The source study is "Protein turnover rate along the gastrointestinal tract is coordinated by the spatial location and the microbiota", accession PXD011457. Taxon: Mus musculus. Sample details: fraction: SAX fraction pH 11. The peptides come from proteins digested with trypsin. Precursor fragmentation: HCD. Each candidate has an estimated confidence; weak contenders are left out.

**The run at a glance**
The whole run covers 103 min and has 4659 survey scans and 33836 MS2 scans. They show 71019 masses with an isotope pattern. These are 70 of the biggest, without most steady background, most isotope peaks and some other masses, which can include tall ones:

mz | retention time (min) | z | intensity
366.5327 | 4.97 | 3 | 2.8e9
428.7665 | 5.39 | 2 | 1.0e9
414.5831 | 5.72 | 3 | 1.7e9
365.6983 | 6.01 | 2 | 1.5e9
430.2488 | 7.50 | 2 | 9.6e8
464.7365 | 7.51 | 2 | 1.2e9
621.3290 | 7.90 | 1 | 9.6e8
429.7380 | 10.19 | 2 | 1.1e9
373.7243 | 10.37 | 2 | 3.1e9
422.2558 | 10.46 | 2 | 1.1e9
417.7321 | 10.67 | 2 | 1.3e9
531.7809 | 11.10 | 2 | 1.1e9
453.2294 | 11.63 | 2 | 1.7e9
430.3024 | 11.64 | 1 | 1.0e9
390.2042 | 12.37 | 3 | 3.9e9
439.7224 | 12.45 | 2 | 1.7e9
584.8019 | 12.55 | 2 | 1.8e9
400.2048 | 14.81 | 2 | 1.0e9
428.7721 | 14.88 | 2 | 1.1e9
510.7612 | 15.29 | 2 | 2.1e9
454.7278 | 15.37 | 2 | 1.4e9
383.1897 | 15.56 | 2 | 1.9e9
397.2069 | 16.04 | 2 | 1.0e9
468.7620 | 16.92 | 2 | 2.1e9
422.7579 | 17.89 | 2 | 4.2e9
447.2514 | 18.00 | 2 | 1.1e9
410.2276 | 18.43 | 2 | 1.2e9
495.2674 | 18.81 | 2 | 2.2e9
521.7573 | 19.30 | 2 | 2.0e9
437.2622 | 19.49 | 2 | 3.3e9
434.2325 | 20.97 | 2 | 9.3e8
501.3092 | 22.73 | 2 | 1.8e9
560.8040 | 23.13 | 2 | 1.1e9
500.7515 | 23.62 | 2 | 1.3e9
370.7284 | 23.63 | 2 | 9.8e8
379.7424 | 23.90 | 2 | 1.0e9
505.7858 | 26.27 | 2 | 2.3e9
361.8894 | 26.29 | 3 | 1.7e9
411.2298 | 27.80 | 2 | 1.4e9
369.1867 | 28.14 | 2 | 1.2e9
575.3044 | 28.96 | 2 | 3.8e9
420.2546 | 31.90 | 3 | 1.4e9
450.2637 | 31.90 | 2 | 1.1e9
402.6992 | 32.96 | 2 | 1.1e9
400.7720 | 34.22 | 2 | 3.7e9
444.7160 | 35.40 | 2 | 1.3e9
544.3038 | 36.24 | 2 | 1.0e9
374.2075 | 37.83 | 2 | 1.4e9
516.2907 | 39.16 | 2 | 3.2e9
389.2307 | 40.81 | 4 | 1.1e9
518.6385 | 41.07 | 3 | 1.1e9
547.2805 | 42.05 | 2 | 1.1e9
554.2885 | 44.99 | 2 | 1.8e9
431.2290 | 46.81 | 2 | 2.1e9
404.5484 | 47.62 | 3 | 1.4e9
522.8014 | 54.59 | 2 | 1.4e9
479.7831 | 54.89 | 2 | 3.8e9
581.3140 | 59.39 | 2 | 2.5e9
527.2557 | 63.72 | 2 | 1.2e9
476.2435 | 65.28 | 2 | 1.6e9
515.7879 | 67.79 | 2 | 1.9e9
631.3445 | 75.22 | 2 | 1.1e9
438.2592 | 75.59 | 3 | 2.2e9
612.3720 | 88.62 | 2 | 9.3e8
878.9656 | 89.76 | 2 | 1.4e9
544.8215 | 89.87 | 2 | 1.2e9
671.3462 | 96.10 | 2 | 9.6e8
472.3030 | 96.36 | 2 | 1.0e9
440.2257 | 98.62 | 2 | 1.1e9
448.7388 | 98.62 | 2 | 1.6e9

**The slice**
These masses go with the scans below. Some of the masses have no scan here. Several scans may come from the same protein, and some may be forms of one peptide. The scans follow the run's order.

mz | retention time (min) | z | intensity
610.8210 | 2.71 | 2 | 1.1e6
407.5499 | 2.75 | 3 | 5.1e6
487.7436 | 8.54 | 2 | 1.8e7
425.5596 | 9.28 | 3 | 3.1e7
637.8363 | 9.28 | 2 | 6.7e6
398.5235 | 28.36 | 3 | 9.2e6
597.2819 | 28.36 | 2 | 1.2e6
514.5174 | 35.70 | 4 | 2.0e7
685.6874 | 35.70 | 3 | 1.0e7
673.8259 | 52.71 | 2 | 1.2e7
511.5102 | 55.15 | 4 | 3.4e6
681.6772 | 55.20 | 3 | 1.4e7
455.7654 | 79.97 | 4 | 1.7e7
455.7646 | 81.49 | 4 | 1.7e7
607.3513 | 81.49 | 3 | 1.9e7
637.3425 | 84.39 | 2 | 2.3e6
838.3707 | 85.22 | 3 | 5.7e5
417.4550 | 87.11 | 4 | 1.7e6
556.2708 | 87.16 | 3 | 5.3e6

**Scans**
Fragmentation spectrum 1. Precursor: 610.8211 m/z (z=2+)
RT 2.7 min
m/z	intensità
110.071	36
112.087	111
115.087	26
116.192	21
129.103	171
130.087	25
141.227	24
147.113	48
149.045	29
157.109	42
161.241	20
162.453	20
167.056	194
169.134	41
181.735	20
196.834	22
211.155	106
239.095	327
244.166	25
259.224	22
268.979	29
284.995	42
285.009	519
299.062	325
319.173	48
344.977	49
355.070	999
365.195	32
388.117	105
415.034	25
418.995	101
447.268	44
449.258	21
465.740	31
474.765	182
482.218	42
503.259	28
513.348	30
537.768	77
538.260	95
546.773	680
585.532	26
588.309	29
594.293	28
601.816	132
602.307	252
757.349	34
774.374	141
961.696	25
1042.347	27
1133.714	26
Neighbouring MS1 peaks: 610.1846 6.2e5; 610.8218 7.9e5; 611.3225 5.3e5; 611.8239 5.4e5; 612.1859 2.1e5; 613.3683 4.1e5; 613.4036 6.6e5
Candidates:
  RVTSGSADRGSK (0.90)
From: Cytokine-like nuclear factor N-PAC (Glyr1, Q922P9)
Peak identities:
112.087 imm(R-17)
129.103 y1-18
130.087 y1-17
147.113 y1
447.268 y4
465.740 b9^2
537.768 b11^2
588.309 b6
601.816 prec-18^2
602.307 prec-17^2
757.349 b8-17
774.374 b8

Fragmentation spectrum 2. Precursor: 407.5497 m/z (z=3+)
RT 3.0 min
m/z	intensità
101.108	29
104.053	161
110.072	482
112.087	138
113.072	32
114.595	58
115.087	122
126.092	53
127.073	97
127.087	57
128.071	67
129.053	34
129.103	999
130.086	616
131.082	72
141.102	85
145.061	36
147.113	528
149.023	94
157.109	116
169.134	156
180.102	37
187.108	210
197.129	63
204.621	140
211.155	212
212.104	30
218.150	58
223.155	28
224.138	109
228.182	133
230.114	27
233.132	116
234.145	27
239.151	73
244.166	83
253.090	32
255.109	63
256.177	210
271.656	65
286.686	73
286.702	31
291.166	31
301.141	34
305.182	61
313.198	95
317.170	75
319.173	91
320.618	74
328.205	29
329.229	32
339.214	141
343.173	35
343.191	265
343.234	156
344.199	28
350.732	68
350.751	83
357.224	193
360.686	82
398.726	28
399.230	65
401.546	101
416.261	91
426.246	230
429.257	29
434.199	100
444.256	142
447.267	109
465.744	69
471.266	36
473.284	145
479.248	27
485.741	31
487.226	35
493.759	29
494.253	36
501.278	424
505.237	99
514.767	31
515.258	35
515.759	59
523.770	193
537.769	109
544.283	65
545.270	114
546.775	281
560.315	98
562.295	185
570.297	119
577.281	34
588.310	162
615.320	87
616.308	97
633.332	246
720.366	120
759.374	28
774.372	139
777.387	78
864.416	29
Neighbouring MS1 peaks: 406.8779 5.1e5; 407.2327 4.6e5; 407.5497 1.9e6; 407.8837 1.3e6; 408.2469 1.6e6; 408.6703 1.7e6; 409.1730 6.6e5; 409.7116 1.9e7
The same neutral mass as scan 1, at another charge and at about the same time. The peaks in common include scan 1's b6, b8, b9^2, b11^2, y1 and y4.
Candidates:
  RVTSGSADRGSK (0.99)
From: Cytokine-like nuclear factor N-PAC (Glyr1, Q922P9)
Peak identities:
101.108 imm(K)
112.087 imm(R-17)
129.103 y1-18
130.086 y1-17
145.061 SG internal
147.113 y1
224.138 y4^2
228.182 a2
234.145 y2
239.151 b2-17
256.177 b2
291.166 y3
317.170 y6^2
329.229 a3
339.214 b3-18
343.173 ADR internal
357.224 b3
360.686 y7^2
401.546 prec-18^3
416.261 a4
426.246 b4-18
429.257 y4-18
444.256 b4
447.267 y4
465.744 b9^2
473.284 a5
485.741 b10-17^2
494.253 b10^2
501.278 b5
523.770 y11-18^2
537.769 b11^2
544.283 y5-18
545.270 y5-17
560.315 a6
562.295 y5
570.297 b6-18
588.310 b6
615.320 y6-18
616.308 y6-17
633.332 y6
720.366 y7
759.374 y8-18
774.372 b8
777.387 y8
864.416 y9

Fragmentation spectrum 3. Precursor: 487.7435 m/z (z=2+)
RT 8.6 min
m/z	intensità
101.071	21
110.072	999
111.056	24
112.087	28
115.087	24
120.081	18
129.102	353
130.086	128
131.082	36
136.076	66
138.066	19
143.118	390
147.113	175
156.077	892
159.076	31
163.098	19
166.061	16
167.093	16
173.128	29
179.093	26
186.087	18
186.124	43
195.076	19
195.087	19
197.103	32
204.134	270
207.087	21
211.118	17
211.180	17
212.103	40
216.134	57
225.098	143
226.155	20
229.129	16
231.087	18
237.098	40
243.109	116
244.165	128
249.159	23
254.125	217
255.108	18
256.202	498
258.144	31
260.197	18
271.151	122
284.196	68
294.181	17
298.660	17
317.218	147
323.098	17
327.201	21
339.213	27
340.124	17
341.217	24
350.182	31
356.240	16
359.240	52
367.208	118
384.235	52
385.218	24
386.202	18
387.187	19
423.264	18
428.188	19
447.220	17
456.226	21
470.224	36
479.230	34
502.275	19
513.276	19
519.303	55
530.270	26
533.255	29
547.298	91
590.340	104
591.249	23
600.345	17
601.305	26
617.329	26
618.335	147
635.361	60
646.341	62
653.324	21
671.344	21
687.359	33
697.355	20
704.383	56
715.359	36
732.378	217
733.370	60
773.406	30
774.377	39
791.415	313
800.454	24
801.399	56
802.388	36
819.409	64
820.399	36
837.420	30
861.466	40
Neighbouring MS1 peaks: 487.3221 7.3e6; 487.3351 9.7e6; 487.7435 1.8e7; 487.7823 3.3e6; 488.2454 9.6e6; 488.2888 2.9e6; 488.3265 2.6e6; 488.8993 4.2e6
Candidates:
  NRLYANSH (0.99)
From: Eukaryotic translation elongation factor 1 epsilon-1 (Eef1e1, Q9D1M4)
Peak identities:
110.072 imm(H)
112.087 imm(R-17)
136.076 imm(Y)
138.066 y1-18
156.077 y1
186.087 AN internal
225.098 y2-18
243.109 y2
254.125 b2-17
271.151 b2
340.124 y3-17
356.240 a3
367.208 b3-17
384.235 b3
428.188 y4
479.230 prec-17^2
519.303 a4
530.270 b4-17
547.298 b4
590.340 a5
591.249 y5
601.305 b5-17
618.335 b5
704.383 a6
715.359 b6-17
732.378 b6
791.415 a7
801.399 b7-18
802.388 b7-17
819.409 b7

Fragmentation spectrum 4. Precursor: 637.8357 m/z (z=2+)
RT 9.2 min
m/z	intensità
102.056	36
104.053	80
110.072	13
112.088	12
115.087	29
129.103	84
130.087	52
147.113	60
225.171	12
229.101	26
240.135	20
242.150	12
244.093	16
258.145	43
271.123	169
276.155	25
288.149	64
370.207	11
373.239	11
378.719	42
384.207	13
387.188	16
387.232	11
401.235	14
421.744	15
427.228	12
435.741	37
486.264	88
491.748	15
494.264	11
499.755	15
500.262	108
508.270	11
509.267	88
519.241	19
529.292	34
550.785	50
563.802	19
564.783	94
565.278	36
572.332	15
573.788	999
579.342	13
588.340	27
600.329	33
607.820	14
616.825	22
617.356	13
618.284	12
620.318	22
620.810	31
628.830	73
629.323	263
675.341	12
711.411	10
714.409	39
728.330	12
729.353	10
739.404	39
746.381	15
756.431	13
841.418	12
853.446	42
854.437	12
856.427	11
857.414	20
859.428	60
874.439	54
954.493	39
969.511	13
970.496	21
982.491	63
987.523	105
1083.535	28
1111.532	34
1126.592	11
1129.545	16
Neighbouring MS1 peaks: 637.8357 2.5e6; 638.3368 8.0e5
Candidates:
  MRIQARNEEK (0.99)
From: Myb-binding protein 1A (Mybbp1a, Q7TPV4)
Peak identities:
102.056 imm(E)
104.053 imm(M)
112.088 imm(R-17)
129.103 y1-18
130.087 y1-17
147.113 y1
242.150 IQ internal
244.093 NE internal
258.145 y2-18
271.123 b2-17
276.155 y2
288.149 b2
370.207 b6-17^2
373.239 a3
378.719 b6^2
384.207 b3-17
387.188 y3-18
401.235 b3
427.228 b7-17^2
435.741 b7^2
491.748 b8-17^2
494.264 y8^2
500.262 b8^2
519.241 y4
529.292 b4
563.802 y9-17^2
564.783 b9^2
572.332 a5
600.329 b5
628.830 prec-18^2
629.323 prec-17^2
675.341 y5
729.353 y6-17
739.404 b6-17
746.381 y6
756.431 b6
853.446 b7-17
856.427 y7-18
857.414 y7-17
874.439 y7
969.511 y8-18
970.496 y8-17
982.491 b8-17
987.523 y8
1111.532 b9-17
1126.592 y9-17

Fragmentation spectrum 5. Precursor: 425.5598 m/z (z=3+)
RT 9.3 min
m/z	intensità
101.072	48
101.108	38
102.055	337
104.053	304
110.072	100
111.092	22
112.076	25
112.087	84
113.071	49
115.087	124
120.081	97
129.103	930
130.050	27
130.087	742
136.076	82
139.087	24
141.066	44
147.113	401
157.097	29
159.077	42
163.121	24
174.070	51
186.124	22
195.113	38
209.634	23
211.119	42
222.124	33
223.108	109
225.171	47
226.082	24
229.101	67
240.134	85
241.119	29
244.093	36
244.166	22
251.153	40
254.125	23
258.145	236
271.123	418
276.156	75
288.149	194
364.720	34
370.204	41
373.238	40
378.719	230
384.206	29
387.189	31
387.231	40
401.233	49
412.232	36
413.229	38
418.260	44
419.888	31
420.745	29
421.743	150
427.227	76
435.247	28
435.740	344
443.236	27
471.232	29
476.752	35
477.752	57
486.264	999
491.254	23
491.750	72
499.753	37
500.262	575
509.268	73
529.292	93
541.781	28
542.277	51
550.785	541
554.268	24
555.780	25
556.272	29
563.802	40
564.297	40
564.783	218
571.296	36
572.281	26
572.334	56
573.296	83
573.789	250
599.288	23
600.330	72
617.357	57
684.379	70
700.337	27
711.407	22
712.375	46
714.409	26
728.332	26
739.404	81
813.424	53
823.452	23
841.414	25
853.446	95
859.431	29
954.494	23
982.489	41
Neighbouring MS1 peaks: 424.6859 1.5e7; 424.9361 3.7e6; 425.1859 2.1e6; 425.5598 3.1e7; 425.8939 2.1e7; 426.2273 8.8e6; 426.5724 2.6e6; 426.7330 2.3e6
The same neutral mass as scan 4, in a different charge state and at about the same time. The peaks in common include that scan's b4, b5, b6^2, b7^2, b8^2, b9^2, y1 and y2.
Candidates:
  MRIQARNEEK (0.99)
From: Myb-binding protein 1A (Mybbp1a, Q7TPV4)
Peak identities:
101.072 imm(Q)
101.108 imm(K)
102.055 imm(E)
104.053 imm(M)
112.087 imm(R-17)
129.103 y1-18
130.087 y1-17
147.113 y1
226.082 NE-18 internal
244.093 NE internal
258.145 y2-18
271.123 b2-17
276.156 y2
288.149 b2
370.204 b6-17^2
373.238 a3
378.719 b6^2
384.206 b3-17
387.189 y3-18
401.233 b3
419.888 prec-17^3
427.227 b7-17^2
435.740 b7^2
471.232 ARNE internal
491.254 b8-18^2
491.750 b8-17^2
500.262 b8^2
529.292 b4
555.780 b9-18^2
556.272 b9-17^2
563.802 y9-17^2
564.783 b9^2
572.334 a5
600.330 b5
739.404 b6-17
853.446 b7-17
982.489 b8-17

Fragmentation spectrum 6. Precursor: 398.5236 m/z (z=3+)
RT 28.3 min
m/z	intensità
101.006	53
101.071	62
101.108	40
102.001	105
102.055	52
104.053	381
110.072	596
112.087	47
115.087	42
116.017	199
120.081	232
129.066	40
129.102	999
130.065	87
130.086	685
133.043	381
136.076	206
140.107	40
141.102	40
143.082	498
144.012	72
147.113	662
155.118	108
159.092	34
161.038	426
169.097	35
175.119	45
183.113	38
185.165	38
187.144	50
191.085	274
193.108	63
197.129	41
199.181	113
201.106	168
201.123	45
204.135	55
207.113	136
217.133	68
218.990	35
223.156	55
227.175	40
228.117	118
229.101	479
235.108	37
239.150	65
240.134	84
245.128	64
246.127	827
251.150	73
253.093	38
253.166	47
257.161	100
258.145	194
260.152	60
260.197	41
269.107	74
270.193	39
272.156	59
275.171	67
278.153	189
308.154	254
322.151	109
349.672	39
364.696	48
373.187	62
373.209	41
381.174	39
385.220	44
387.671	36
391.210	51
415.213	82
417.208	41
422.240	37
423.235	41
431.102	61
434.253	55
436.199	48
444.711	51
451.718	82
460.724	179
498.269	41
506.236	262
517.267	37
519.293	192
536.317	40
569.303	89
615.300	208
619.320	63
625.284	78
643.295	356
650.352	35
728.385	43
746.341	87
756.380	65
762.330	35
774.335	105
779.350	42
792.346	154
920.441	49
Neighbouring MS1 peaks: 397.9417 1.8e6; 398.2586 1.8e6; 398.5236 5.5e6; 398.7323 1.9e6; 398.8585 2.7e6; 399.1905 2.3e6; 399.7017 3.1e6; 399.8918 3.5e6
Candidates:
  C(cam)ISFRDHMK (0.99)
From: Serotransferrin (Tf, Q921I1)
Peak identities:
101.108 imm(K)
104.053 imm(M)
110.072 imm(H)
112.087 imm(R-17)
120.081 imm(F)
129.102 y1-18
130.086 y1-17
133.043 a1
147.113 y1
246.127 a2
278.153 y2
381.174 b6-18^2
391.210 SFR internal
415.213 y3
417.208 y6^2
451.718 y7-18^2
460.724 y7^2
506.236 SFRD internal
517.267 y8^2
762.330 b6-17
779.350 b6
920.441 y7

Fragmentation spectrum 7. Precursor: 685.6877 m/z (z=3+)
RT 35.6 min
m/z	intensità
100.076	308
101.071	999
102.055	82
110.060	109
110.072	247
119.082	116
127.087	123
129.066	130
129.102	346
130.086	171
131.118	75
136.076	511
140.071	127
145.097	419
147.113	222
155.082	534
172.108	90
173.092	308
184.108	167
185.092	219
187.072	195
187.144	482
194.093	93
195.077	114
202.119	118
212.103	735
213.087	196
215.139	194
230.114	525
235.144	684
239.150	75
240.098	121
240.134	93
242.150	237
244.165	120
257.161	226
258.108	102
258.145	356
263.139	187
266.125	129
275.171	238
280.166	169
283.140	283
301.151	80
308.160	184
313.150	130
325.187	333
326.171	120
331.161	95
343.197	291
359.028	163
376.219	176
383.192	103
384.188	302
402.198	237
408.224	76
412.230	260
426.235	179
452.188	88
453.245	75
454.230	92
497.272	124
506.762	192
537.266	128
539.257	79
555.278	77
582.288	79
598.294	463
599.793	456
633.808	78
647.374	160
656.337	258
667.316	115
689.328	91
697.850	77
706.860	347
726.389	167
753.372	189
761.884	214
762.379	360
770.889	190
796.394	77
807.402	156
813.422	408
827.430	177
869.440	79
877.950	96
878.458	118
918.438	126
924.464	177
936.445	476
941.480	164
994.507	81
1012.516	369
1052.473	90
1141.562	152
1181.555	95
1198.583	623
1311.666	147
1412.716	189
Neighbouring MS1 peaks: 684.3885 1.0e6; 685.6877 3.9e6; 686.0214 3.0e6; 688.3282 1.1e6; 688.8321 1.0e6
Candidates:
  ATQTLQTLGEAQSKGEHQK (0.99)
From: Myb-binding protein 1A (Mybbp1a, Q7TPV4)
Peak identities:
101.071 imm(Q)
102.055 imm(E)
110.072 imm(H)
129.102 y1-18
130.086 y1-17
145.097 a2
147.113 y1
155.082 b2-18
173.092 b2
187.072 GE internal
187.144 TL-28 internal
202.119 TQ-28 internal
212.103 TQ-18 internal
215.139 TL internal
230.114 TQ internal
240.098 GEA-18 internal
242.150 LQ internal
257.161 y2-18
258.108 GEA internal
258.145 y2-17
266.125 HQ internal
275.171 y2
283.140 b3-18
301.151 b3
313.150 TQT-18 internal
325.187 QTL-18 internal
331.161 TQT internal
343.197 QTL internal
384.188 b4-18
402.198 b4
412.230 y3
452.188 GEHQ internal
497.272 b5-18
506.762 y9^2
598.294 y5
599.793 y11^2
656.337 y12^2
697.850 y13-18^2
706.860 y13^2
726.389 y6
761.884 y14-18^2
762.379 y14-17^2
770.889 y14^2
796.394 y7-17
813.422 y7
827.430 y15^2
869.440 y16-17^2
877.950 y16^2
878.458 y16^2 M+1
941.480 y8
994.507 y9-18
1012.516 y9
1141.562 y10
1181.555 y11-17
1198.583 y11
1311.666 y12
1412.716 y13

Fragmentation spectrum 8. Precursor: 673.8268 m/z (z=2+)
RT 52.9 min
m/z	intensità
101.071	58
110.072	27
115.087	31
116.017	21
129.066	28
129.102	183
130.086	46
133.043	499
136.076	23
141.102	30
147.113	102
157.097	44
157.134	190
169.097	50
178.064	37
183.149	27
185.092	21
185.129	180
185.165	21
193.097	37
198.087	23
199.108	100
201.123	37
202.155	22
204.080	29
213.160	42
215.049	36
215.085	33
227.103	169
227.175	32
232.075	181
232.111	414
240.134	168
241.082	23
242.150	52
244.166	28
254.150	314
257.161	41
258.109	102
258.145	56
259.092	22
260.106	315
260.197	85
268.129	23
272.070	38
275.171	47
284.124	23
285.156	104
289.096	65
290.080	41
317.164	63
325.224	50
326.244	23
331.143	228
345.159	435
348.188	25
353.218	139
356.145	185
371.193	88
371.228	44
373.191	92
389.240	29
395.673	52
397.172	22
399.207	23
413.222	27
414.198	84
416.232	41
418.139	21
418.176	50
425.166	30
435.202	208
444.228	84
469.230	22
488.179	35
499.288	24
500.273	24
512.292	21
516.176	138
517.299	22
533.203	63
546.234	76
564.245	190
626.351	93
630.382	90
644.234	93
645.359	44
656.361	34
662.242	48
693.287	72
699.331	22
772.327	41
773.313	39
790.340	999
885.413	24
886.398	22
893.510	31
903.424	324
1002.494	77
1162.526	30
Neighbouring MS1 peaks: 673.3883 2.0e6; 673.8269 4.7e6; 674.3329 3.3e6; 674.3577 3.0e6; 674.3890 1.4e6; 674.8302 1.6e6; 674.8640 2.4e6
Candidates:
  IAC(cam)VLPEEC(cam)QK (0.99)
From: Sodium/glucose cotransporter 1 (Slc5a1, Q9QXI6)
Peak identities:
101.071 imm(Q)
129.102 y1-18
130.086 y1-17
133.043 imm(C(cam))
147.113 y1
157.134 a2
185.129 b2
257.161 y2-18
258.145 y2-17
275.171 y2
317.164 a3
331.143 AC(cam)V internal
345.159 b3
356.145 PEE internal
373.191 C(cam)VL internal
395.673 y6^2
416.232 a4
418.139 EC(cam)Q internal
418.176 y3-17
435.202 y3
444.228 b4
469.230 LPEE internal
516.176 PEEC(cam) internal
546.234 y4-18
564.245 y4
644.234 PEEC(cam)Q internal
693.287 y5
772.327 y6-18
773.313 y6-17
790.340 y6
885.413 y7-18
886.398 y7-17
903.424 y7
1002.494 y8
1162.526 y9

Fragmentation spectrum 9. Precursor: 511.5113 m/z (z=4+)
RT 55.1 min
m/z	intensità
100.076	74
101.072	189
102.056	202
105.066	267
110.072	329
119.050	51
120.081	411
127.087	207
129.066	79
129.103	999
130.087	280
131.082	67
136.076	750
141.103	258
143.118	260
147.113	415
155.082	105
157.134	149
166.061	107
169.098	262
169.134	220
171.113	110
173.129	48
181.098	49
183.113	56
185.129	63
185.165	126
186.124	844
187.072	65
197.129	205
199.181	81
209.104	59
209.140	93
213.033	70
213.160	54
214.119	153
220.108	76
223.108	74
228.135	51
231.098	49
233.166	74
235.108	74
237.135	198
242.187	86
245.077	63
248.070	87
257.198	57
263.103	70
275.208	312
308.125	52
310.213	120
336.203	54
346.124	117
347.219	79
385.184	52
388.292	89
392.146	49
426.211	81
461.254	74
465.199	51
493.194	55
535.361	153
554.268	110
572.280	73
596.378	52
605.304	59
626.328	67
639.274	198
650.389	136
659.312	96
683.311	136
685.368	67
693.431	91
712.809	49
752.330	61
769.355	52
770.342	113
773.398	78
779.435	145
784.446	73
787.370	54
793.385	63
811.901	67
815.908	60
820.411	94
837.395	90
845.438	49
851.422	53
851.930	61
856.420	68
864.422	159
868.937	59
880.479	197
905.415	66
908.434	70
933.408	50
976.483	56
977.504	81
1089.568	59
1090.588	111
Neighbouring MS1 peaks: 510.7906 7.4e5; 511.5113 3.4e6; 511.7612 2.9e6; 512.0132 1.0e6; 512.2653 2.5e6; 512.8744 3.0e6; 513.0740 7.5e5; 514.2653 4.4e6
Candidates:
  NVQASRQESYTEDFIKK (0.99)
From: Small ribosomal subunit protein uS9m (Mrps9, Q9D7N3)
Peak identities:
101.072 imm(Q)
102.056 imm(E)
120.081 imm(F)
129.103 y1-18
130.087 y1-17
136.076 imm(Y)
147.113 y1
186.124 a2
214.119 b2
257.198 y2-18
275.208 y2
346.124 TED internal
388.292 y3
392.146 EDF internal
493.194 TEDF internal
535.361 y4
650.389 y5
779.435 y6
815.908 y13^2
851.422 y14^2
851.930 y14^2 M+1
880.479 y7

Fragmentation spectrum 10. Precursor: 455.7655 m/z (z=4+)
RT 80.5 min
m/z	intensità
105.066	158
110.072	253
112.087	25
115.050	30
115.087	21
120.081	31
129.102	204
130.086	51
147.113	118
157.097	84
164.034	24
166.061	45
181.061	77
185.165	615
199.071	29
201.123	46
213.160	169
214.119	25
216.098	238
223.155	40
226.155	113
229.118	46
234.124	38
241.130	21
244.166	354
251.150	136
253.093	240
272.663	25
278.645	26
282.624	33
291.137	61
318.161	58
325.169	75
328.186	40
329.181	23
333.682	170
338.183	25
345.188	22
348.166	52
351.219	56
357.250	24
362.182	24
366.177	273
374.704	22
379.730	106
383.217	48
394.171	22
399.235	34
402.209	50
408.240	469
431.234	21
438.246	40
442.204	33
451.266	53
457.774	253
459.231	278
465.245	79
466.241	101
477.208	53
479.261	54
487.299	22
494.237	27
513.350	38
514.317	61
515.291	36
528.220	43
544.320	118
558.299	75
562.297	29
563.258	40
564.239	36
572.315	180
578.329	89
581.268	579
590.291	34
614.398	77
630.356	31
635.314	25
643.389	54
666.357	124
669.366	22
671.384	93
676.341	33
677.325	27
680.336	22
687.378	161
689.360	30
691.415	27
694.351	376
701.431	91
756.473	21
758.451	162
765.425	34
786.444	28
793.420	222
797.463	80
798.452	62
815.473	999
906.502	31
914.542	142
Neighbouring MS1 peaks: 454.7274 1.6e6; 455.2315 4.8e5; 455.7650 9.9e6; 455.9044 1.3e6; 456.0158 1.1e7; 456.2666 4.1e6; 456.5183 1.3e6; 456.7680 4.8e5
Candidates:
  SQIHDIVLVGGSTRIPK (0.99)
From: Heat shock cognate 71 kDa protein (Hspa8, P63017)
Peak identities:
110.072 imm(H)
112.087 imm(R-17)
115.050 GG internal
129.102 y1-18
130.086 y1-17
147.113 y1
157.097 VG internal
185.165 IV-28 internal
199.071 b2-17
201.123 DI-28 internal
213.160 IV internal
214.119 VGG internal
216.098 b2
223.155 IH-28 internal
226.155 y2-18
229.118 DI internal
244.166 y2
251.150 IH internal
253.093 HD internal
282.624 b5-17^2
291.137 b5^2
328.186 DIV internal
329.181 b3
345.188 STR internal
351.219 y6^2
357.250 y3
366.177 IHD internal
379.730 y7^2
399.235 y8-18^2
402.209 GSTR internal
408.240 y8^2
438.246 a4
451.266 prec-18^4
457.774 y9^2
465.245 HDIV internal
466.241 b4
479.261 IHDI internal
494.237 QIHD internal
513.350 y4
514.317 y10^2
563.258 b5-18
564.239 b5-17
581.268 b5
614.398 y5
666.357 a6
676.341 b6-18
677.325 b6-17
694.351 b6
701.431 y6
758.451 y7
765.425 a7
793.420 b7
797.463 y8-18
798.452 y8-17
815.473 y8
906.502 b8
914.542 y9

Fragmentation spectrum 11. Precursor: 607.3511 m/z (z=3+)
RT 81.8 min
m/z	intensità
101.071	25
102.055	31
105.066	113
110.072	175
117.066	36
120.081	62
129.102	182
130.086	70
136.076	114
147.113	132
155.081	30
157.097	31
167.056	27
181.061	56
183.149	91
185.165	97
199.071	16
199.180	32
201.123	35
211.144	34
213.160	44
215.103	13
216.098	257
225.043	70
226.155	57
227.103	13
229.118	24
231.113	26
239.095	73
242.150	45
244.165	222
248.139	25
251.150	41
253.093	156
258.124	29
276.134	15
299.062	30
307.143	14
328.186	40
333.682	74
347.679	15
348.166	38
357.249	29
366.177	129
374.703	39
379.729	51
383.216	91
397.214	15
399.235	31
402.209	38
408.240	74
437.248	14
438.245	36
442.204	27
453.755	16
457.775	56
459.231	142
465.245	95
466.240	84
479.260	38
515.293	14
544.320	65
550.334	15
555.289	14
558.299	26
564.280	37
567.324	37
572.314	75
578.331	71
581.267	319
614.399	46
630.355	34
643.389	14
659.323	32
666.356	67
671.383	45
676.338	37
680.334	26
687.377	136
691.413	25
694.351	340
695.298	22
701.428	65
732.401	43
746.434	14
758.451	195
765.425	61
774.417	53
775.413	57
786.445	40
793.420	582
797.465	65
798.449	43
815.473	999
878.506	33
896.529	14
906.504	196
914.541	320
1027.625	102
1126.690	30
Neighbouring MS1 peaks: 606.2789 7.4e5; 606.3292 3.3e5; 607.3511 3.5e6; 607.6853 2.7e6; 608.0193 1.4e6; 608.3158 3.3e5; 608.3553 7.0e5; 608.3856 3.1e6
The same neutral mass as scan 10, at another charge. Recurring here: that scan's y5, y6, y7, y7^2, y8, y8^2, y9 and y9^2.
Candidates:
  SQIHDIVLVGGSTRIPK (0.99)
From: Heat shock cognate 71 kDa protein (Hspa8, P63017)
Peak identities:
101.071 imm(Q)
110.072 imm(H)
129.102 y1-18
130.086 y1-17
147.113 y1
157.097 VG internal
183.149 IP-28 internal
185.165 IV-28 internal
199.071 b2-17
201.123 DI-28 internal
211.144 IP internal
213.160 IV internal
216.098 b2
226.155 y2-18
229.118 DI internal
242.150 QI internal
244.165 y2
251.150 IH internal
253.093 HD internal
328.186 DIV internal
347.679 b6^2
357.249 y3
366.177 IHD internal
379.729 y7^2
397.214 b7^2
399.235 y8-18^2
402.209 GSTR internal
408.240 y8^2
438.245 a4
453.755 b8^2
457.775 y9^2
465.245 HDIV internal
466.240 b4
479.260 IHDI internal
581.267 b5
614.399 y5
666.356 a6
676.338 b6-18
694.351 b6
701.428 y6
732.401 b14^2
746.434 y14^2
758.451 y7
765.425 a7
775.413 b7-18
793.420 b7
797.465 y8-18
798.449 y8-17
815.473 y8
878.506 a8
896.529 y9-18
906.504 b8
914.541 y9
1027.625 y10
1126.690 y11

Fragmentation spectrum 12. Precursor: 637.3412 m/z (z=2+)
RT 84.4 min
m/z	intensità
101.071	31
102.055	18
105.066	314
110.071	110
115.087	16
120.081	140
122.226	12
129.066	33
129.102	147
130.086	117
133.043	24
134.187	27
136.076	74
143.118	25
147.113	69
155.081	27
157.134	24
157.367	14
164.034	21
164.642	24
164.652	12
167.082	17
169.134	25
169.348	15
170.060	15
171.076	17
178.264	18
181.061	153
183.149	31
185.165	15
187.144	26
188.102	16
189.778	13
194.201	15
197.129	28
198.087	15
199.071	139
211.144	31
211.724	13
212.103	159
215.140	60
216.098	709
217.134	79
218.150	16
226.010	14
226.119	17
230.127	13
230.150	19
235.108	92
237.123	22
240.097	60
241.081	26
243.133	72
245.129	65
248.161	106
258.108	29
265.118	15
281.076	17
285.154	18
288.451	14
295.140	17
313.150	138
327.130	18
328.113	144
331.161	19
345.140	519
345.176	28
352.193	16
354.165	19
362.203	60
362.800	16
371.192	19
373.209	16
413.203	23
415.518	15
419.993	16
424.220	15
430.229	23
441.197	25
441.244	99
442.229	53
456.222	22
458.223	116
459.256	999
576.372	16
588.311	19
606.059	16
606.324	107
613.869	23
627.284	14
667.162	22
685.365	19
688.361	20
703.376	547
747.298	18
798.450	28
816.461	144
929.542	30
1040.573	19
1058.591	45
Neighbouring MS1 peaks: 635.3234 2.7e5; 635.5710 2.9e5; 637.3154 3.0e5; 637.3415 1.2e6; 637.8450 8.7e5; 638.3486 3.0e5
Candidates:
  SQEIIPFPNTK (0.99)
From: Tyrosyl-DNA phosphodiesterase 2 (Tdp2, Q9JJX7)
Peak identities:
101.071 imm(Q)
102.055 imm(E)
120.081 imm(F)
129.102 y1-18
130.086 y1-17
147.113 y1
183.149 IP-28 internal
188.102 a2
198.087 b2-18
199.071 b2-17
211.144 IP internal
212.103 PN internal
215.140 EI-28 internal
216.098 b2
217.134 PF-28 internal
230.150 y2-18
240.097 QE-18 internal
243.133 EI internal
245.129 PF internal
248.161 y2
258.108 QE internal
295.140 PNT-18 internal
313.150 PNT internal
327.130 b3-18
328.113 b3-17
345.140 b3
345.176 y3-17
352.193 y6^2
362.203 y3
371.192 QEI internal
430.229 a4
441.197 b4-17
441.244 y4-18
442.229 y4-17
456.222 PFPN internal
458.223 b4
459.256 y4
588.311 y5-18
606.324 y5
685.365 y6-18
703.376 y6
798.450 y7-18
816.461 y7
929.542 y8
1040.573 y9-18
1058.591 y9

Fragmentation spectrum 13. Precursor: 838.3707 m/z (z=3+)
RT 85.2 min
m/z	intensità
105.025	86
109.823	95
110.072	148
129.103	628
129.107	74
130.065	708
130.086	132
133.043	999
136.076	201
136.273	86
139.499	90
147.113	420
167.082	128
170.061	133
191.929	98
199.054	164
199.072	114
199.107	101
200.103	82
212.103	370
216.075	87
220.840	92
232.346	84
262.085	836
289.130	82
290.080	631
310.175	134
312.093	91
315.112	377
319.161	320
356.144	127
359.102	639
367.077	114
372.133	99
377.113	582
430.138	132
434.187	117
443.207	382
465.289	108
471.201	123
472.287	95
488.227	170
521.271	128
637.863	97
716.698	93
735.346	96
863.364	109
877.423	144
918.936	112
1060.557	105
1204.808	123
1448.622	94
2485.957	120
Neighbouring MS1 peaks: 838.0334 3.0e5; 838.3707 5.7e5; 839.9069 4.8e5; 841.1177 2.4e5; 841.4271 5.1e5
Candidates: no confident match

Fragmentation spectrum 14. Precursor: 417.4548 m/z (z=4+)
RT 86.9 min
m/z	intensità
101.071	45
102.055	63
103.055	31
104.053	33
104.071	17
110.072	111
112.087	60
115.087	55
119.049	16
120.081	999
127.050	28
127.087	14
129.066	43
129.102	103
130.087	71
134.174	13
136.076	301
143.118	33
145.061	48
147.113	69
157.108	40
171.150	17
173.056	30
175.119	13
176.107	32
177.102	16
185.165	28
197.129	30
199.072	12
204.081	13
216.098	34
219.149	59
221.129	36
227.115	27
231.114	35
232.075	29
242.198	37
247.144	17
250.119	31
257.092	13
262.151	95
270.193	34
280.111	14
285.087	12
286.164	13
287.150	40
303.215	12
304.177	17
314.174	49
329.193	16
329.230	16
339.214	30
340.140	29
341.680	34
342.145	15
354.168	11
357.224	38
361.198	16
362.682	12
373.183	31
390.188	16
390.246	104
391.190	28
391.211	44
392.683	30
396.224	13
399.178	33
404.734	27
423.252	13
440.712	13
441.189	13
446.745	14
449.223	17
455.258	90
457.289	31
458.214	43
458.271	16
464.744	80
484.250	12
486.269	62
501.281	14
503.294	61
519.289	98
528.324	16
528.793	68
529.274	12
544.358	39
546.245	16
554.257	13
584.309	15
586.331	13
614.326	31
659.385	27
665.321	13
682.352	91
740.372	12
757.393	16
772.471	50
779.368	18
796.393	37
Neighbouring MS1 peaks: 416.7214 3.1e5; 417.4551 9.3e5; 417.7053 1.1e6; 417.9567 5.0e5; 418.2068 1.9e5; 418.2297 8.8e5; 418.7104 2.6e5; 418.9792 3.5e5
Candidates:
  DGFRFFTNYESRK (0.99)
From: Pyridoxine-5'-phosphate oxidase (Pnpo, Q91XF0)
Peak identities:
102.055 imm(E)
112.087 imm(R-17)
120.081 imm(F)
129.102 y1-18
130.087 y1-17
136.076 imm(Y)
145.061 a2
147.113 y1
173.056 b2
216.098 TN internal
303.215 y2
304.177 FR internal
341.680 y5^2
361.198 GFR internal
373.183 ESR internal
390.188 y6-17^2
390.246 y3
440.712 y7-17^2
449.223 y7^2
458.214 b4-18
501.281 y4-18
519.289 y4
665.321 y5-17
682.352 y5
779.368 y6-17
796.393 y6

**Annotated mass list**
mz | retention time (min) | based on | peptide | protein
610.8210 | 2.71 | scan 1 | RVTSGSADRGSK | Glyr1
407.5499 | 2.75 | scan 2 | RVTSGSADRGSK | Glyr1
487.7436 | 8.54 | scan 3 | NRLYANSH | Eef1e1
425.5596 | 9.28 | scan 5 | MRIQARNEEK | Mybbp1a
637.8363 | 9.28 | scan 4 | MRIQARNEEK | Mybbp1a
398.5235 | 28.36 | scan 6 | C(cam)ISFRDHMK | Tf
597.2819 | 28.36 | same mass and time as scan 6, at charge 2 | C(cam)ISFRDHMK | Tf
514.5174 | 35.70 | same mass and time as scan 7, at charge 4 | ATQTLQTLGEAQSKGEHQK | Mybbp1a
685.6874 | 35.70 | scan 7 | ATQTLQTLGEAQSKGEHQK | Mybbp1a
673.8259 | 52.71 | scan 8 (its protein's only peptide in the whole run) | IAC(cam)VLPEEC(cam)QK | Slc5a1 (rests on one peptide)
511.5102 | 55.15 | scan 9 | NVQASRQESYTEDFIKK | Mrps9
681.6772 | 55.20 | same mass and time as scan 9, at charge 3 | NVQASRQESYTEDFIKK | Mrps9
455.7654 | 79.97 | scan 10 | SQIHDIVLVGGSTRIPK | Hspa8
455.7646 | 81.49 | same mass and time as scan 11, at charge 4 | SQIHDIVLVGGSTRIPK | Hspa8
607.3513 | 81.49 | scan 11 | SQIHDIVLVGGSTRIPK | Hspa8
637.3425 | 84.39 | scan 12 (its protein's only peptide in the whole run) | SQEIIPFPNTK | Tdp2 (rests on one peptide)
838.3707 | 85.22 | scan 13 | unknown | -
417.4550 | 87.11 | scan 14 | DGFRFFTNYESRK | Pnpo
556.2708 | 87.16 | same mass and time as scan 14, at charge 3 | DGFRFFTNYESRK | Pnpo

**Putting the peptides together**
- Scans 4, 5 and 7: 2 peptides of Myb-binding protein 1A (Mybbp1a, Q7TPV4). These scans cover residues 801-810 and 1060-1078 of its 1344 residues.